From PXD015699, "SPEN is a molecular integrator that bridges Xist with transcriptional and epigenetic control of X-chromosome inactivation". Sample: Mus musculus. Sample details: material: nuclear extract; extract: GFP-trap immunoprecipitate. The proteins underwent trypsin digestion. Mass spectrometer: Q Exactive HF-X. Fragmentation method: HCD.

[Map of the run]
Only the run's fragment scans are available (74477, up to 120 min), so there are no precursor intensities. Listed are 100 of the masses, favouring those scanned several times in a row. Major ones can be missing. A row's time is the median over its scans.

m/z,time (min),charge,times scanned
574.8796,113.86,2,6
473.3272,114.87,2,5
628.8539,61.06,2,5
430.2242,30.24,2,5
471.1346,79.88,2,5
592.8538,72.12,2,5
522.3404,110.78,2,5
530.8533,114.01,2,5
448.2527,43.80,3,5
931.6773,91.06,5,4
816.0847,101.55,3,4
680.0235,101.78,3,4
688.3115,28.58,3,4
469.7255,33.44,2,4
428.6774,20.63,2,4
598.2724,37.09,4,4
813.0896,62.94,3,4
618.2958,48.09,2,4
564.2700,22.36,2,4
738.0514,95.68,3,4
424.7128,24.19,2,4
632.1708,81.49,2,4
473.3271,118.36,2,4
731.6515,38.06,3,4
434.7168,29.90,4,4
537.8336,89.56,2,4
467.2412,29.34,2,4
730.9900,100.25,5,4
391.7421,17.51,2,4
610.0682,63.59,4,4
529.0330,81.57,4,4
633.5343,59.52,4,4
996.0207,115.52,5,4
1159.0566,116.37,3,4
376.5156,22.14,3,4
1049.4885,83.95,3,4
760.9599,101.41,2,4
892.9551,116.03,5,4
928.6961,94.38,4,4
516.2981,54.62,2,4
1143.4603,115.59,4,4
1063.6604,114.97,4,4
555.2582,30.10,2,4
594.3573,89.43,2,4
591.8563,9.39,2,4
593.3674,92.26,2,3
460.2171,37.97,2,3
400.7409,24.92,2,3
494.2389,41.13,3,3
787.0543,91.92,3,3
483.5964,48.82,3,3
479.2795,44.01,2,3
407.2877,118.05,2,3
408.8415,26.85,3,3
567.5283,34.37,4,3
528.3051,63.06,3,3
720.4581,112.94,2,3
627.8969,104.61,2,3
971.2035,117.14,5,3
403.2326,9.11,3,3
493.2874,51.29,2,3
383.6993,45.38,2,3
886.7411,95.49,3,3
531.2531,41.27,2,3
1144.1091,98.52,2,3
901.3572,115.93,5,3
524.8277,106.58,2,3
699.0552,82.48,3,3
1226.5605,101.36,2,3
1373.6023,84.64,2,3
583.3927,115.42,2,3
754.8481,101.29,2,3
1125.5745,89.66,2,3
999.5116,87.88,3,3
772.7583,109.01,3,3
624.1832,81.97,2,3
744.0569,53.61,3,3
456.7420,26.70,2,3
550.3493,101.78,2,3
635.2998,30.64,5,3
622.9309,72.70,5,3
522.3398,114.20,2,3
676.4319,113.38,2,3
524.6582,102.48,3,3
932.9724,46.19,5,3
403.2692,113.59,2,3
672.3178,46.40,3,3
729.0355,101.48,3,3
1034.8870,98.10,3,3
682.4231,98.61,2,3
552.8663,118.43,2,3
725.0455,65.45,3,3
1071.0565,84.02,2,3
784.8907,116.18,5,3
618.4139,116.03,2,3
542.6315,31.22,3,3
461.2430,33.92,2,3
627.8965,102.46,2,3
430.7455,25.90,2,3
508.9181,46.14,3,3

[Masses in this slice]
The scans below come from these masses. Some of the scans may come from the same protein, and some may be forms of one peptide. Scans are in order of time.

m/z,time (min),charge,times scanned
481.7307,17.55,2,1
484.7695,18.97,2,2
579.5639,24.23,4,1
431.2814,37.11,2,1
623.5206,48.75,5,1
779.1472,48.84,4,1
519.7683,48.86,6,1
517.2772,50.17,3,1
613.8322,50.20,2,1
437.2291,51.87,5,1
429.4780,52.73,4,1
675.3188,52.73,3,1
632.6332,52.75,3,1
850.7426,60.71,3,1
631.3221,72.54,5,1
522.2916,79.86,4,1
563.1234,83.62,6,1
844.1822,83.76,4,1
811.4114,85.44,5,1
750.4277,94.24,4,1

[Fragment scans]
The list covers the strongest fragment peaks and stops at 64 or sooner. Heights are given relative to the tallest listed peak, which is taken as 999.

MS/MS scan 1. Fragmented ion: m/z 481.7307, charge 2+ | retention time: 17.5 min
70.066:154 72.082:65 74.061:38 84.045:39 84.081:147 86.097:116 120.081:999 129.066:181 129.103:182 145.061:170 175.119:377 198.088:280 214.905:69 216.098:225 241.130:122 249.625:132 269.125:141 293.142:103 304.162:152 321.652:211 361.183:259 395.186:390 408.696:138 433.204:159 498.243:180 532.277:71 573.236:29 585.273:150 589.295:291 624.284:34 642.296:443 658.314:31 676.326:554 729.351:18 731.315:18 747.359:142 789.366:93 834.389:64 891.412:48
Sequence: AGSASGVEER (confidence 99%)
What each peak is: 175.119 [y1] | 304.162 [y2] | 433.204 [y3] | 532.277 [y4] | 589.295 [y5] | 676.326 [y6] | 747.359 [y7] | 834.389 [y8] | 891.412 [y9] | 129.066 [b2] | 216.098 [b3] | 658.314 [y6-H2O] | 729.351 [y7-H2O] | 408.696 [y8-H2O²⁺] | 198.088 [b3-H2O] | 269.125 [b4-H2O] | 145.061 [GS internal] | 72.082 [immonium V] | 84.045 [immonium E-H2O]
Further peaks fit a co-eluting peptide: GDFGSHGER/2 at m/z 481.21, with 361.183 [y3] | 498.243 [y4] | 585.273 [y5] | 642.296 [y6] | 789.366 [y7]

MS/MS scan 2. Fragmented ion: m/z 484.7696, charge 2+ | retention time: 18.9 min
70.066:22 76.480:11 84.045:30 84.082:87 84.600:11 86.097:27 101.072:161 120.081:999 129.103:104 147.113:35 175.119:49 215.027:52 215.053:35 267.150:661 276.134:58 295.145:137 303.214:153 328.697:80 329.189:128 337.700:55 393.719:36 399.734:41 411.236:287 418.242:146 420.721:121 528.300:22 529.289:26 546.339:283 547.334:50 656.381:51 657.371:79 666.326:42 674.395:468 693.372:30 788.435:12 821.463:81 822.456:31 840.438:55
Sequence: FFQKDRK (confidence 99%)
What each peak is: 147.113 [y1] | 303.214 [y2] | 418.242 [y3] | 546.339 [y4] | 674.395 [y5] | 337.700 [y5²⁺] | 821.463 [y6] | 411.236 [y6²⁺] | 295.145 [b2] | 666.326 [b5] | 129.103 [y1-H2O] | 656.381 [y5-H2O] | 657.371 [y5-NH3] | 328.697 [y5-H2O²⁺] | 329.189 [y5-NH3²⁺] | 267.150 [a2] | 276.134 [FQ internal] | 84.045 [immonium Q-NH3] | 84.082 [immonium K-NH3] | 101.072 [immonium Q] | 120.081 [immonium F]

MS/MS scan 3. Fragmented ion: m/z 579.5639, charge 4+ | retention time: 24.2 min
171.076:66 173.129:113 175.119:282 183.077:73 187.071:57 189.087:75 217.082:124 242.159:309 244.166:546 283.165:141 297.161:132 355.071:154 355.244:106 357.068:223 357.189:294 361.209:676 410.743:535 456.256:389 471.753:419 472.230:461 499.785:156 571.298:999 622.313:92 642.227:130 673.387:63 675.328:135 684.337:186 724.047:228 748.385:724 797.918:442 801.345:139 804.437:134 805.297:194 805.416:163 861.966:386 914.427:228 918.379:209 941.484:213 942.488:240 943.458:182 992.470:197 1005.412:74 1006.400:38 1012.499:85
Sequence: RAEVHKVPRPENEQLRNDK (confidence 90%)
What each peak is: 748.385 [y12²⁺] | 797.918 [y13²⁺] | 861.966 [y14²⁺] | 357.189 [b3] | 456.256 [b4] | 297.161 [b5²⁺] | 361.209 [b6²⁺] | 410.743 [b7²⁺]

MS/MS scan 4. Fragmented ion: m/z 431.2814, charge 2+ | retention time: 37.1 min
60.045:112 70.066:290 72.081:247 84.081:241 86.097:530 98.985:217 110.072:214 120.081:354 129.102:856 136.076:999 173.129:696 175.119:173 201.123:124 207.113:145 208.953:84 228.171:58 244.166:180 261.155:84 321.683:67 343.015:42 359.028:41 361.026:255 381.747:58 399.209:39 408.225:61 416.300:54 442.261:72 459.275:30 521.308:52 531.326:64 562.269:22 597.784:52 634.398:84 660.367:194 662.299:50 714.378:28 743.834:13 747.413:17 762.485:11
Sequence: VKILFNK (confidence 98%)
What each peak is: 261.155 [y2] | 408.225 [y3] | 521.308 [y4] | 762.485 [y6] | 381.747 [y6²⁺] | 228.171 [b2] | 129.102 [y1-H2O] | 72.081 [immonium V] | 84.081 [immonium K-NH3] | 86.097 [immonium L/I] | 120.081 [immonium F]

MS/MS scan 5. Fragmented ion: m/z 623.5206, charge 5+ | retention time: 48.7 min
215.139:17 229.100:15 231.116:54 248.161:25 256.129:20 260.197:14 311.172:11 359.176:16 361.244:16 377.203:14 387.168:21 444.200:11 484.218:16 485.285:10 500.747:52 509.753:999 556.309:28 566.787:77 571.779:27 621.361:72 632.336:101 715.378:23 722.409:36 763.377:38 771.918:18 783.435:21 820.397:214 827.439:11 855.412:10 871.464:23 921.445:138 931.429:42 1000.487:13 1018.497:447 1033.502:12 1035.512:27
Sequence: KENALVQMADGSQAQLAMSHLNGHKLHGK (confidence 60%)
What each peak is: 715.378 [y13²⁺] | 771.918 [y14²⁺] | 871.464 [y16²⁺] | 820.397 [y23³⁺] | 556.309 [b5] | 783.435 [b7] | 827.439 [y15-NH3²⁺]

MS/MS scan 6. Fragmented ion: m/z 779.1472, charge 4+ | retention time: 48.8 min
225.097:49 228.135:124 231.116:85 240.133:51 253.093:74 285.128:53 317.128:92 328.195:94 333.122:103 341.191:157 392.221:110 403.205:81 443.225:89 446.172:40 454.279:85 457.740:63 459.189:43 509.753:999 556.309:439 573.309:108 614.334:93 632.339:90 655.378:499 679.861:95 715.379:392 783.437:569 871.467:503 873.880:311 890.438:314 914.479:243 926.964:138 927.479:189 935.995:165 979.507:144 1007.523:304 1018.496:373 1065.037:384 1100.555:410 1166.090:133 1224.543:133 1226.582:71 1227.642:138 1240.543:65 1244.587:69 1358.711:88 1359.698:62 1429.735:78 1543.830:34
Sequence: KENALVQMADGSQAQLAMSHLNGHKLHGK (confidence 99%)
What each peak is: 341.191 [y3] | 454.279 [y4] | 614.334 [y11²⁺] | 1358.711 [y12] | 679.861 [y12²⁺] | 1429.735 [y13] | 715.379 [y13²⁺] | 871.467 [y16²⁺] | 1007.523 [y19²⁺] | 1065.037 [y20²⁺] | 1166.090 [y22²⁺] | 443.225 [b4] | 556.309 [b5] | 655.378 [b6] | 328.195 [b6²⁺] | 783.437 [b7] | 392.221 [b7²⁺] | 914.479 [b8] | 457.740 [b8²⁺] | 1100.555 [b10] | 1244.587 [b12] | 240.133 [b2-H2O] | 1226.582 [b12-H2O] | 225.097 [SH internal] | 228.135 [VQ internal] | 446.172 [QMAD internal]

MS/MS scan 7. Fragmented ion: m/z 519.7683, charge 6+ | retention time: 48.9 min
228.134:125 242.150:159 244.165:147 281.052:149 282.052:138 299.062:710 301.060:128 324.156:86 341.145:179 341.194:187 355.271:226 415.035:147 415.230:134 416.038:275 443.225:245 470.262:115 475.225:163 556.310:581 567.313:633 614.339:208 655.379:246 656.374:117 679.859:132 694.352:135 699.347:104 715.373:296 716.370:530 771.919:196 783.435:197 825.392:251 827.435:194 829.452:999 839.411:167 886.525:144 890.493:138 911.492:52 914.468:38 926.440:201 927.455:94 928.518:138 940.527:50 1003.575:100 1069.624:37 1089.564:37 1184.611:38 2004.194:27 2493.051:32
Same neutral mass as scan 6, in a different charge state and at about the same time. Recurring here: that scan's b5, b6, b7, b8, y3, y11²⁺, y12²⁺ and y13²⁺.
Sequence: KENALVQMADGSQAQLAMSHLNGHKLHGK (confidence 90%)
What each peak is: 341.194 [y3] | 890.493 [y8] | 1003.575 [y9] | 614.339 [y11²⁺] | 679.859 [y12²⁺] | 715.373 [y13²⁺] | 771.919 [y14²⁺] | 443.225 [b4] | 556.310 [b5] | 655.379 [b6] | 783.435 [b7] | 914.468 [b8] | 827.435 [y15-NH3²⁺] | 415.230 [a4]

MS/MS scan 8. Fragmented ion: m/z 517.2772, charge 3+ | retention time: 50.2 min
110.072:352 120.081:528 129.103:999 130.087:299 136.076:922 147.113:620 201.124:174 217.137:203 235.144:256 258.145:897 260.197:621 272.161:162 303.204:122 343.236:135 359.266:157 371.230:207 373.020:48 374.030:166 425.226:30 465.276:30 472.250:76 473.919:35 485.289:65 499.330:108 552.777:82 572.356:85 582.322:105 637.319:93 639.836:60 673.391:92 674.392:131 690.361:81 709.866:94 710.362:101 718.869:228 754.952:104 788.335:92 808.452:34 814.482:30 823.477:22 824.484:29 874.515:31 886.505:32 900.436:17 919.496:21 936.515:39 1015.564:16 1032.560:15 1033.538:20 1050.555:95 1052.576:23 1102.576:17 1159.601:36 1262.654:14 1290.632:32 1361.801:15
Sequence: IGTDINQNRLFMK (confidence 99%)
What each peak is: 147.113 [y1] | 425.226 [y3] | 808.452 [y6] | 936.515 [y7] | 1050.555 [y8] | 582.322 [y9²⁺] | 639.836 [y10²⁺] | 690.361 [y11²⁺] | 718.869 [y12²⁺] | 272.161 [b3] | 129.103 [y1-H2O] | 130.087 [y1-NH3] | 1033.538 [y8-NH3] | 709.866 [y12-H2O²⁺] | 710.362 [y12-NH3²⁺] | 120.081 [immonium F]

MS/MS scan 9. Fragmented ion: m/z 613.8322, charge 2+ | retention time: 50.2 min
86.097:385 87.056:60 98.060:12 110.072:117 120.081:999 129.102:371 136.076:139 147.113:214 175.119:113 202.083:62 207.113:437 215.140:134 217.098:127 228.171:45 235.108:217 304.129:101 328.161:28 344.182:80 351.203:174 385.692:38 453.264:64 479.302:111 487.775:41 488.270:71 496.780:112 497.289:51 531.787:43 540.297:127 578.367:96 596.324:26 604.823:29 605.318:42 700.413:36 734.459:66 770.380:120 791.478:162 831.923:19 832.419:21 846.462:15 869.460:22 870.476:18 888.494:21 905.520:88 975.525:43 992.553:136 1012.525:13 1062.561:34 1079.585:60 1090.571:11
Sequence: FSSNGGVVKGFK (confidence 99%)
What each peak is: 147.113 [y1] | 351.203 [y3] | 479.302 [y4] | 578.367 [y5] | 734.459 [y7] | 791.478 [y8] | 905.520 [y9] | 453.264 [y9²⁺] | 992.553 [y10] | 496.780 [y10²⁺] | 1079.585 [y11] | 540.297 [y11²⁺] | 235.108 [b2] | 129.102 [y1-H2O] | 888.494 [y9-NH3] | 975.525 [y10-NH3] | 487.775 [y10-H2O²⁺] | 488.270 [y10-NH3²⁺] | 1062.561 [y11-NH3] | 531.787 [y11-NH3²⁺] | 217.098 [b2-H2O] | 304.129 [b3-H2O] | 207.113 [a2] | 604.823 [precursor-H2O²⁺] | 605.318 [precursor-NH3²⁺] | 202.083 [SN internal] | 228.171 [VK internal] | 328.161 [NGGV internal] | 87.056 [immonium N] | 120.081 [immonium F]

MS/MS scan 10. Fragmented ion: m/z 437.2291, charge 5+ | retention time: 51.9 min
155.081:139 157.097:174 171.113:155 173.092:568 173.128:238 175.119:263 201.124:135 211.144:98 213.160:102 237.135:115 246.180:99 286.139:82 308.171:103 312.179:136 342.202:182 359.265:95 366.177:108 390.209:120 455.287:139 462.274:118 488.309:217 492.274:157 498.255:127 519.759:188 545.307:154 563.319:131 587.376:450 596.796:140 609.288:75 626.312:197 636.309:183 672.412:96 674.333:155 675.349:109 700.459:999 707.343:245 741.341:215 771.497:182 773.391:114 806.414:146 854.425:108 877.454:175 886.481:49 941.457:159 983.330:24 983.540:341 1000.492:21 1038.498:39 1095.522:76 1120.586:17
Sequence: AVAVHQAEALPGPSLDQWHR (confidence 99%)
What each peak is: 175.119 [y1] | 312.179 [y2] | 498.255 [y3] | 626.312 [y4] | 741.341 [y5] | 854.425 [y6] | 941.457 [y7] | 1038.498 [y8] | 519.759 [y8²⁺] | 1095.522 [y9] | 596.796 [y10²⁺] | 171.113 [b2] | 806.414 [b8] | 877.454 [b9] | 609.288 [y4-NH3] | 308.171 [AVH internal]
Further peaks fit a co-eluting peptide: KYVATLGVEVHPLVFHTNR/5 at m/z 436.85, with 390.209 [y3] | 462.274 [b4] | 563.319 [b5] | 674.333 [y5] | 983.540 [y8]

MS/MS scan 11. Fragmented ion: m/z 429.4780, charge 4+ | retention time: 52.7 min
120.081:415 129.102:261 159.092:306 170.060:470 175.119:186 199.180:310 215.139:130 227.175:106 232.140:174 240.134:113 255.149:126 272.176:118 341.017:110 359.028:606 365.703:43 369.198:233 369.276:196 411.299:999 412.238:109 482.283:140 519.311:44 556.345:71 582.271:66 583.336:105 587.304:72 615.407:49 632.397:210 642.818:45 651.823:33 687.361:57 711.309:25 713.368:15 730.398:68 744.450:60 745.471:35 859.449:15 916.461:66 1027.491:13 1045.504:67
Sequence: WLIEKEGEFTLHGR (confidence 99%)
What each peak is: 175.119 [y1] | 232.140 [y2] | 369.198 [y3] | 482.283 [y4] | 730.398 [y6] | 365.703 [y6²⁺] | 916.461 [y8] | 1045.504 [y9] | 587.304 [y10²⁺] | 651.823 [y11²⁺] | 713.368 [y6-NH3] | 1027.491 [y9-H2O] | 642.818 [y11-H2O²⁺] | 272.176 [a2] | 120.081 [immonium F] | 159.092 [immonium W]

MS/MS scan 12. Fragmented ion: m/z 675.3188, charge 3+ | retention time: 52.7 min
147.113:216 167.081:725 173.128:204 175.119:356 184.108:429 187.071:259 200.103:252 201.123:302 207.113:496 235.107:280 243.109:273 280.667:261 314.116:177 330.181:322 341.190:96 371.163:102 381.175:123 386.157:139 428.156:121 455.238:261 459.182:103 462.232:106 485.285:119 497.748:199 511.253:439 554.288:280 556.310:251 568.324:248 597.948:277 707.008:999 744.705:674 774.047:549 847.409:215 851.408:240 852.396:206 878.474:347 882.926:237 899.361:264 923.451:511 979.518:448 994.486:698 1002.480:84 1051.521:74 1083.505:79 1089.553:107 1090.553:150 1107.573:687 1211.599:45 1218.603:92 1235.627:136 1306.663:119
Sequence: QMADGSQAQLAMSHLNGHK (confidence 99%)
What each peak is: 147.113 [y1] | 341.190 [y3] | 455.238 [y4] | 568.324 [y5] | 923.451 [y8] | 462.232 [y8²⁺] | 994.486 [y9] | 497.748 [y9²⁺] | 1107.573 [y10] | 554.288 [y10²⁺] | 1235.627 [y11] | 1306.663 [y12] | 847.409 [y16²⁺] | 882.926 [y17²⁺] | 1089.553 [y10-H2O] | 1090.553 [y10-NH3] | 1218.603 [y11-NH3] | 314.116 [b3-NH3] | 428.156 [b4-H2O] | 899.361 [b9-H2O] | 1083.505 [b11-H2O]

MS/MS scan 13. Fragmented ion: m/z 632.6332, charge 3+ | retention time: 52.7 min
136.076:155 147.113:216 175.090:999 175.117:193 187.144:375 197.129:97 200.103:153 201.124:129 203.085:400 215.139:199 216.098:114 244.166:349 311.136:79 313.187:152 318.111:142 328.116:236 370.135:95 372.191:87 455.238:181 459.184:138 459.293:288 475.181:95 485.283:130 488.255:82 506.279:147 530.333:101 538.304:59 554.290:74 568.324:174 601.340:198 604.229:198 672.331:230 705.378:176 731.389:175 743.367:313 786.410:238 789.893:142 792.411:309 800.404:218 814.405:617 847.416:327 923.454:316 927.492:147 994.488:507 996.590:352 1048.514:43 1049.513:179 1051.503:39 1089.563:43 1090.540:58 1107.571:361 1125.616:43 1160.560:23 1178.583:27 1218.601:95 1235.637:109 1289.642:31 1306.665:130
Compared with scan 12, this peptide measures about 128.06 Da lighter. Shared peaks include scan 12's y5, y8, y9, y10, y10²⁺, y11, y12 and y16²⁺.
Sequence: MADGSQAQLAMSHLNGHK (confidence 99%)
What each peak is: 147.113 [y1] | 455.238 [y4] | 568.324 [y5] | 705.378 [y6] | 792.411 [y7] | 923.454 [y8] | 994.488 [y9] | 1107.571 [y10] | 554.290 [y10²⁺] | 1235.637 [y11] | 1306.665 [y12] | 789.893 [y15²⁺] | 847.416 [y16²⁺] | 203.085 [b2] | 318.111 [b3] | 1089.563 [y10-H2O] | 1090.540 [y10-NH3] | 1218.601 [y11-NH3] | 1289.642 [y12-NH3] | 175.090 [a2] | 200.103 [QA internal] | 216.098 [SQ internal] | 313.187 [AQL internal]

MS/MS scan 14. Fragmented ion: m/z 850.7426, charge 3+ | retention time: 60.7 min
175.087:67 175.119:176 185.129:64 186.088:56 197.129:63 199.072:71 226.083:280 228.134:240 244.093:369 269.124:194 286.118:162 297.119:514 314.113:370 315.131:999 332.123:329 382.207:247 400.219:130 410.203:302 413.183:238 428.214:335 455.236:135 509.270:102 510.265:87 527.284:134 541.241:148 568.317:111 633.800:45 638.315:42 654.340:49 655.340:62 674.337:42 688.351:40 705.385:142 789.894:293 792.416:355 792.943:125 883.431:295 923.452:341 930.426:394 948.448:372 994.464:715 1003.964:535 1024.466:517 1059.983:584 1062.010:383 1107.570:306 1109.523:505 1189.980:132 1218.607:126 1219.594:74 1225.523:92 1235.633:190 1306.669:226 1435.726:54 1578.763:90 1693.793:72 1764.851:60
Against scan 12, the neutral mass is about 526.27 Da heavier. Recurring here: scan 12's y4, y5, y8, y10, y11 and y12.
Sequence: ENALVQMADGSQAQLAMSHLNGHK (confidence 99%)
What each peak is: 455.236 [y4] | 568.317 [y5] | 705.385 [y6] | 792.416 [y7] | 923.452 [y8] | 1107.570 [y10] | 1235.633 [y11] | 1306.669 [y12] | 1578.763 [y15] | 789.894 [y15²⁺] | 1693.793 [y16] | 1764.851 [y17] | 948.448 [y18²⁺] | 1062.010 [y20²⁺] | 244.093 [b2] | 315.131 [b3] | 428.214 [b4] | 527.284 [b5] | 655.340 [b6] | 688.351 [y6-NH3] | 1218.607 [y11-NH3] | 1003.964 [y19-NH3²⁺] | 226.083 [b2-H2O] | 297.119 [b3-H2O] | 410.203 [b4-H2O] | 509.270 [b5-H2O] | 638.315 [b6-NH3] | 400.219 [a4] | 185.129 [AL internal] | 186.088 [NA internal] | 228.134 [VQ internal]

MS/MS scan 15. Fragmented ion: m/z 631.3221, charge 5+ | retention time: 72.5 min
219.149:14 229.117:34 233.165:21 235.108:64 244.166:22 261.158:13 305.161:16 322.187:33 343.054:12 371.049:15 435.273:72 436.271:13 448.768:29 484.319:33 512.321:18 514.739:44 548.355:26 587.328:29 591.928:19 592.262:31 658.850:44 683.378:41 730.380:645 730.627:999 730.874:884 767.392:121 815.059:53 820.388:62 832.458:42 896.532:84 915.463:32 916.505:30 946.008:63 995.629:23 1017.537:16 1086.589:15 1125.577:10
Sequence: SFGTEDRPTDRPIPPRDEVFEYIIFR (confidence 60%)
What each peak is: 322.187 [y2] | 435.273 [y3] | 548.355 [y4] | 1086.589 [y8] | 946.008 [y15²⁺] | 235.108 [b2] | 305.161 [y2-NH3]

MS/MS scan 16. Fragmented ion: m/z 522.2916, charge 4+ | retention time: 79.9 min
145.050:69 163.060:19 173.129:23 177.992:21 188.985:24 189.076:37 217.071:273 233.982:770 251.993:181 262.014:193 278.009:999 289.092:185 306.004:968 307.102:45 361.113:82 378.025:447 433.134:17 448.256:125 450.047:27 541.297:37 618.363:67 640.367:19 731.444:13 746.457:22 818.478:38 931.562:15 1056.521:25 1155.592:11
Sequence: KLPSDVTEGEVISLGLPFGK (confidence 90%)
What each peak is: 448.256 [y4] | 618.363 [y6] | 731.444 [y7] | 818.478 [y8] | 931.562 [y9] | 541.297 [b5] | 640.367 [b6] | 1056.521 [b10] | 1155.592 [b11]

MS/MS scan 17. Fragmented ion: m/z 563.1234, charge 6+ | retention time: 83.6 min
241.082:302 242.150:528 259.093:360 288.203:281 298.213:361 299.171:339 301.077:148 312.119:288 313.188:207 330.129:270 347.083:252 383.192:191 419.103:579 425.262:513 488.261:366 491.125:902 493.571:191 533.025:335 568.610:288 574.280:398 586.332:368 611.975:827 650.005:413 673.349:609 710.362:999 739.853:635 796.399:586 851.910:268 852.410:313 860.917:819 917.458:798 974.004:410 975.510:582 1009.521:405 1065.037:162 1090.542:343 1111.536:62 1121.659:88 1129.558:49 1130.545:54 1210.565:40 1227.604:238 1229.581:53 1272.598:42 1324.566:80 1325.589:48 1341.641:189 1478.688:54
Sequence: ALIQMGSVEEAVQALIELHNHDLGENHHLR (confidence 90%)
What each peak is: 288.203 [y2] | 425.262 [y3] | 975.510 [y8] | 488.261 [y8²⁺] | 1090.542 [y9] | 1227.604 [y10] | 1341.641 [y11] | 1478.688 [y12] | 739.853 [y12²⁺] | 493.571 [y12³⁺] | 796.399 [y13²⁺] | 860.917 [y14²⁺] | 574.280 [y14³⁺] | 917.458 [y15²⁺] | 611.975 [y15³⁺] | 974.004 [y16²⁺] | 1009.521 [y17²⁺] | 673.349 [y17³⁺] | 298.213 [b3] | 1129.558 [b11] | 1210.565 [y10-NH3] | 851.910 [y14-H2O²⁺] | 852.410 [y14-NH3²⁺] | 1111.536 [b11-H2O] | 241.082 [EE-H2O internal] | 242.150 [IQ internal] | 259.093 [EE internal] | 299.171 [AVQ internal] | 312.119 [EEA-H2O internal] | 313.188 [QAL internal] | 330.129 [EEA internal]

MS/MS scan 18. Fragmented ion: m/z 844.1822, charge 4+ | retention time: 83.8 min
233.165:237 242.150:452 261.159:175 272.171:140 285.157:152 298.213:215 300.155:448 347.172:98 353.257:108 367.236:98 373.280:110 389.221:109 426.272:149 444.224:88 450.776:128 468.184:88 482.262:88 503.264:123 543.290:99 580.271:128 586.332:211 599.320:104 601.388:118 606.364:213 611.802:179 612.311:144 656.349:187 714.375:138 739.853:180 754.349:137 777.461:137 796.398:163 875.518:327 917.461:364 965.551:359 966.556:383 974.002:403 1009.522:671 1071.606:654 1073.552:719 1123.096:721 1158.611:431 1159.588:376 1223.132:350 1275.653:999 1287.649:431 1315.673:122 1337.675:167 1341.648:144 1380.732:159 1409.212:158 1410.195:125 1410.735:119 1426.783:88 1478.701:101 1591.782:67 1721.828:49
The same neutral mass as scan 17, at another charge and at about the same time. Shared peaks include scan 17's b3, y11, y12, y12²⁺, y13²⁺, y15²⁺, y16²⁺ and y17²⁺.
Sequence: ALIQMGSVEEAVQALIELHNHDLGENHHLR (confidence 90%)
What each peak is: 1341.648 [y11] | 1478.701 [y12] | 739.853 [y12²⁺] | 1591.782 [y13] | 796.398 [y13²⁺] | 917.461 [y15²⁺] | 974.002 [y16²⁺] | 1009.522 [y17²⁺] | 1073.552 [y18²⁺] | 1123.096 [y19²⁺] | 1158.611 [y20²⁺] | 1223.132 [y21²⁺] | 1287.649 [y22²⁺] | 1409.212 [y25²⁺] | 298.213 [b3] | 426.272 [b4] | 300.155 [EAV internal]

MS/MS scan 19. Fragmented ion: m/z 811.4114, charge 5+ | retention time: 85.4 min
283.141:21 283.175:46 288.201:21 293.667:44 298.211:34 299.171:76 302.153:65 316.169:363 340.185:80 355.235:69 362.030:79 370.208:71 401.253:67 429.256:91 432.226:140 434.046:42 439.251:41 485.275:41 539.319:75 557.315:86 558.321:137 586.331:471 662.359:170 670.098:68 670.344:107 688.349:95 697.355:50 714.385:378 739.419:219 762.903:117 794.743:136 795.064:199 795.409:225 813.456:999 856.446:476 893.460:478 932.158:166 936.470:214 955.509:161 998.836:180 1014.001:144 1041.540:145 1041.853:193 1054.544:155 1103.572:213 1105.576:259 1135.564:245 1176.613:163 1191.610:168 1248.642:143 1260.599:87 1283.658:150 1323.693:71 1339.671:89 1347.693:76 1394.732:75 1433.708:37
Sequence: MALIQMGSVEEAVQALIELHNHDLGENHHLRVSFSK (confidence 90%)
What each peak is: 1014.001 [y17²⁺] | 1191.610 [y20²⁺] | 794.743 [y20³⁺] | 1283.658 [y22²⁺] | 1347.693 [y23²⁺] | 955.509 [y25³⁺] | 1041.540 [y27³⁺] | 1103.572 [y29³⁺] | 316.169 [b3] | 429.256 [b4] | 557.315 [b5] | 688.349 [b6] | 1260.599 [b12] | 697.355 [y12-NH3²⁺] | 936.470 [y16-H2O²⁺] | 670.344 [b6-H2O] | 298.211 [ALI internal] | 299.171 [AVQ internal] | 355.235 [LIQ internal] | 370.208 [AVQA internal]

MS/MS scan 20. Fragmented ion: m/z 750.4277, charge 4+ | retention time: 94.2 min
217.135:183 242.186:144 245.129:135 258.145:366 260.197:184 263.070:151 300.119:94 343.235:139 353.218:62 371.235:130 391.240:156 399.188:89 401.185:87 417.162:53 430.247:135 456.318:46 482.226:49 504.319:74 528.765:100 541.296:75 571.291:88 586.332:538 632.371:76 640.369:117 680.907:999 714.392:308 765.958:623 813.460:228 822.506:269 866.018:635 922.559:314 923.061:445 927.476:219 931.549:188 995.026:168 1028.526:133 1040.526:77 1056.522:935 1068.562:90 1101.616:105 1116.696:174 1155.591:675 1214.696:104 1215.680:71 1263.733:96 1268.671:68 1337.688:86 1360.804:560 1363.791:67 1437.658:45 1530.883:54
Compared with scan 16, the neutral mass is about 912.54 Da heavier. Recurring here: that scan's b5, b6, b10 and b11. Moved by the same mass: scan 16's y4 to 1360.804 (y12 here), y6 to 1530.883 (y14 here).
Sequence: KLPSDVTEGEVISLGLPFGKVTNLLMLK (confidence 99%)
What each peak is: 260.197 [y2] | 391.240 [y3] | 504.319 [y4] | 931.549 [y8] | 1116.696 [y10] | 1263.733 [y11] | 632.371 [y11²⁺] | 1360.804 [y12] | 680.907 [y12²⁺] | 1530.883 [y14] | 765.958 [y14²⁺] | 822.506 [y15²⁺] | 866.018 [y16²⁺] | 922.559 [y17²⁺] | 242.186 [b2] | 541.296 [b5] | 640.369 [b6] | 927.476 [b9] | 1056.522 [b10] | 528.765 [b10²⁺] | 1155.591 [b11] | 1268.671 [b12] | 1337.688 [b13-H2O] | 1028.526 [a10] | 217.135 [PF-CO internal] | 245.129 [PF internal] | 258.145 [SLG internal] | 300.119 [PSD internal] | 399.188 [PSDV internal] | 417.162 [TEGE internal] | 430.247 [PFGK internal] | 923.061 [y17²⁺ iso1]

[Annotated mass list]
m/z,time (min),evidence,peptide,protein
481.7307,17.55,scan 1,AGSASGVEER,Arl6ip4
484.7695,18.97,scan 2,FFQKDRK,Ptbp1 (or a close relative)
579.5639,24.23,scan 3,RAEVHKVPRPENEQLRNDK,Lsm14a
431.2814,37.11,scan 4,VKILFNK,Ptbp1
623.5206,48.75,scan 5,KENALVQMADGSQAQLAMSHLNGHKLHGK (uncertain),"Ptbp1, if the peptide is right"
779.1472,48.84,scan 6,KENALVQMADGSQAQLAMSHLNGHKLHGK,Ptbp1
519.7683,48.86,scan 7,KENALVQMADGSQAQLAMSHLNGHKLHGK,Ptbp1
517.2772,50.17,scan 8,IGTDINQNRLFMK,Cwf19l2
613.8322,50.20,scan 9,FSSNGGVVKGFK,Ptbp1
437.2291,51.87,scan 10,AVAVHQAEALPGPSLDQWHR,Arl6ip4
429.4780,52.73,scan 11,WLIEKEGEFTLHGR,Nsmce1
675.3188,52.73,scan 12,QMADGSQAQLAMSHLNGHK,Ptbp1
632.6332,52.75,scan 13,MADGSQAQLAMSHLNGHK,Ptbp1
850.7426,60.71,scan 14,ENALVQMADGSQAQLAMSHLNGHK,Ptbp1
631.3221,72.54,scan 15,SFGTEDRPTDRPIPPRDEVFEYIIFR (uncertain),"Lsm14a, if the peptide is right"
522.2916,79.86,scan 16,KLPSDVTEGEVISLGLPFGK,Ptbp1
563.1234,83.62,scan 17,ALIQMGSVEEAVQALIELHNHDLGENHHLR,Ptbp1
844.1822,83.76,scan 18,ALIQMGSVEEAVQALIELHNHDLGENHHLR,Ptbp1
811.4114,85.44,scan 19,MALIQMGSVEEAVQALIELHNHDLGENHHLRVSFSK,Ptbp1
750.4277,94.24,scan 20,KLPSDVTEGEVISLGLPFGKVTNLLMLK,Ptbp1

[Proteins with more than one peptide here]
- Scans 1 and 10: 2 peptides of ADP-ribosylation factor-like protein 6-interacting protein 4 (Arl6ip4, Q9JM93). These scans cover residues 48-57 and 120-139 of its 229 residues.
- Scans 2, 4, 6, 7, 9, 12, 13, 14, 16, 17, 18, 19 and 20: 11 peptides of Polypyrimidine tract-binding protein 1 (Ptbp1, P17225). These scans cover residues 64-91, 391-426 and 498-552 of its 555 residues. 1 of the peptides could also come from a close relative. Scan 5 may belong here too.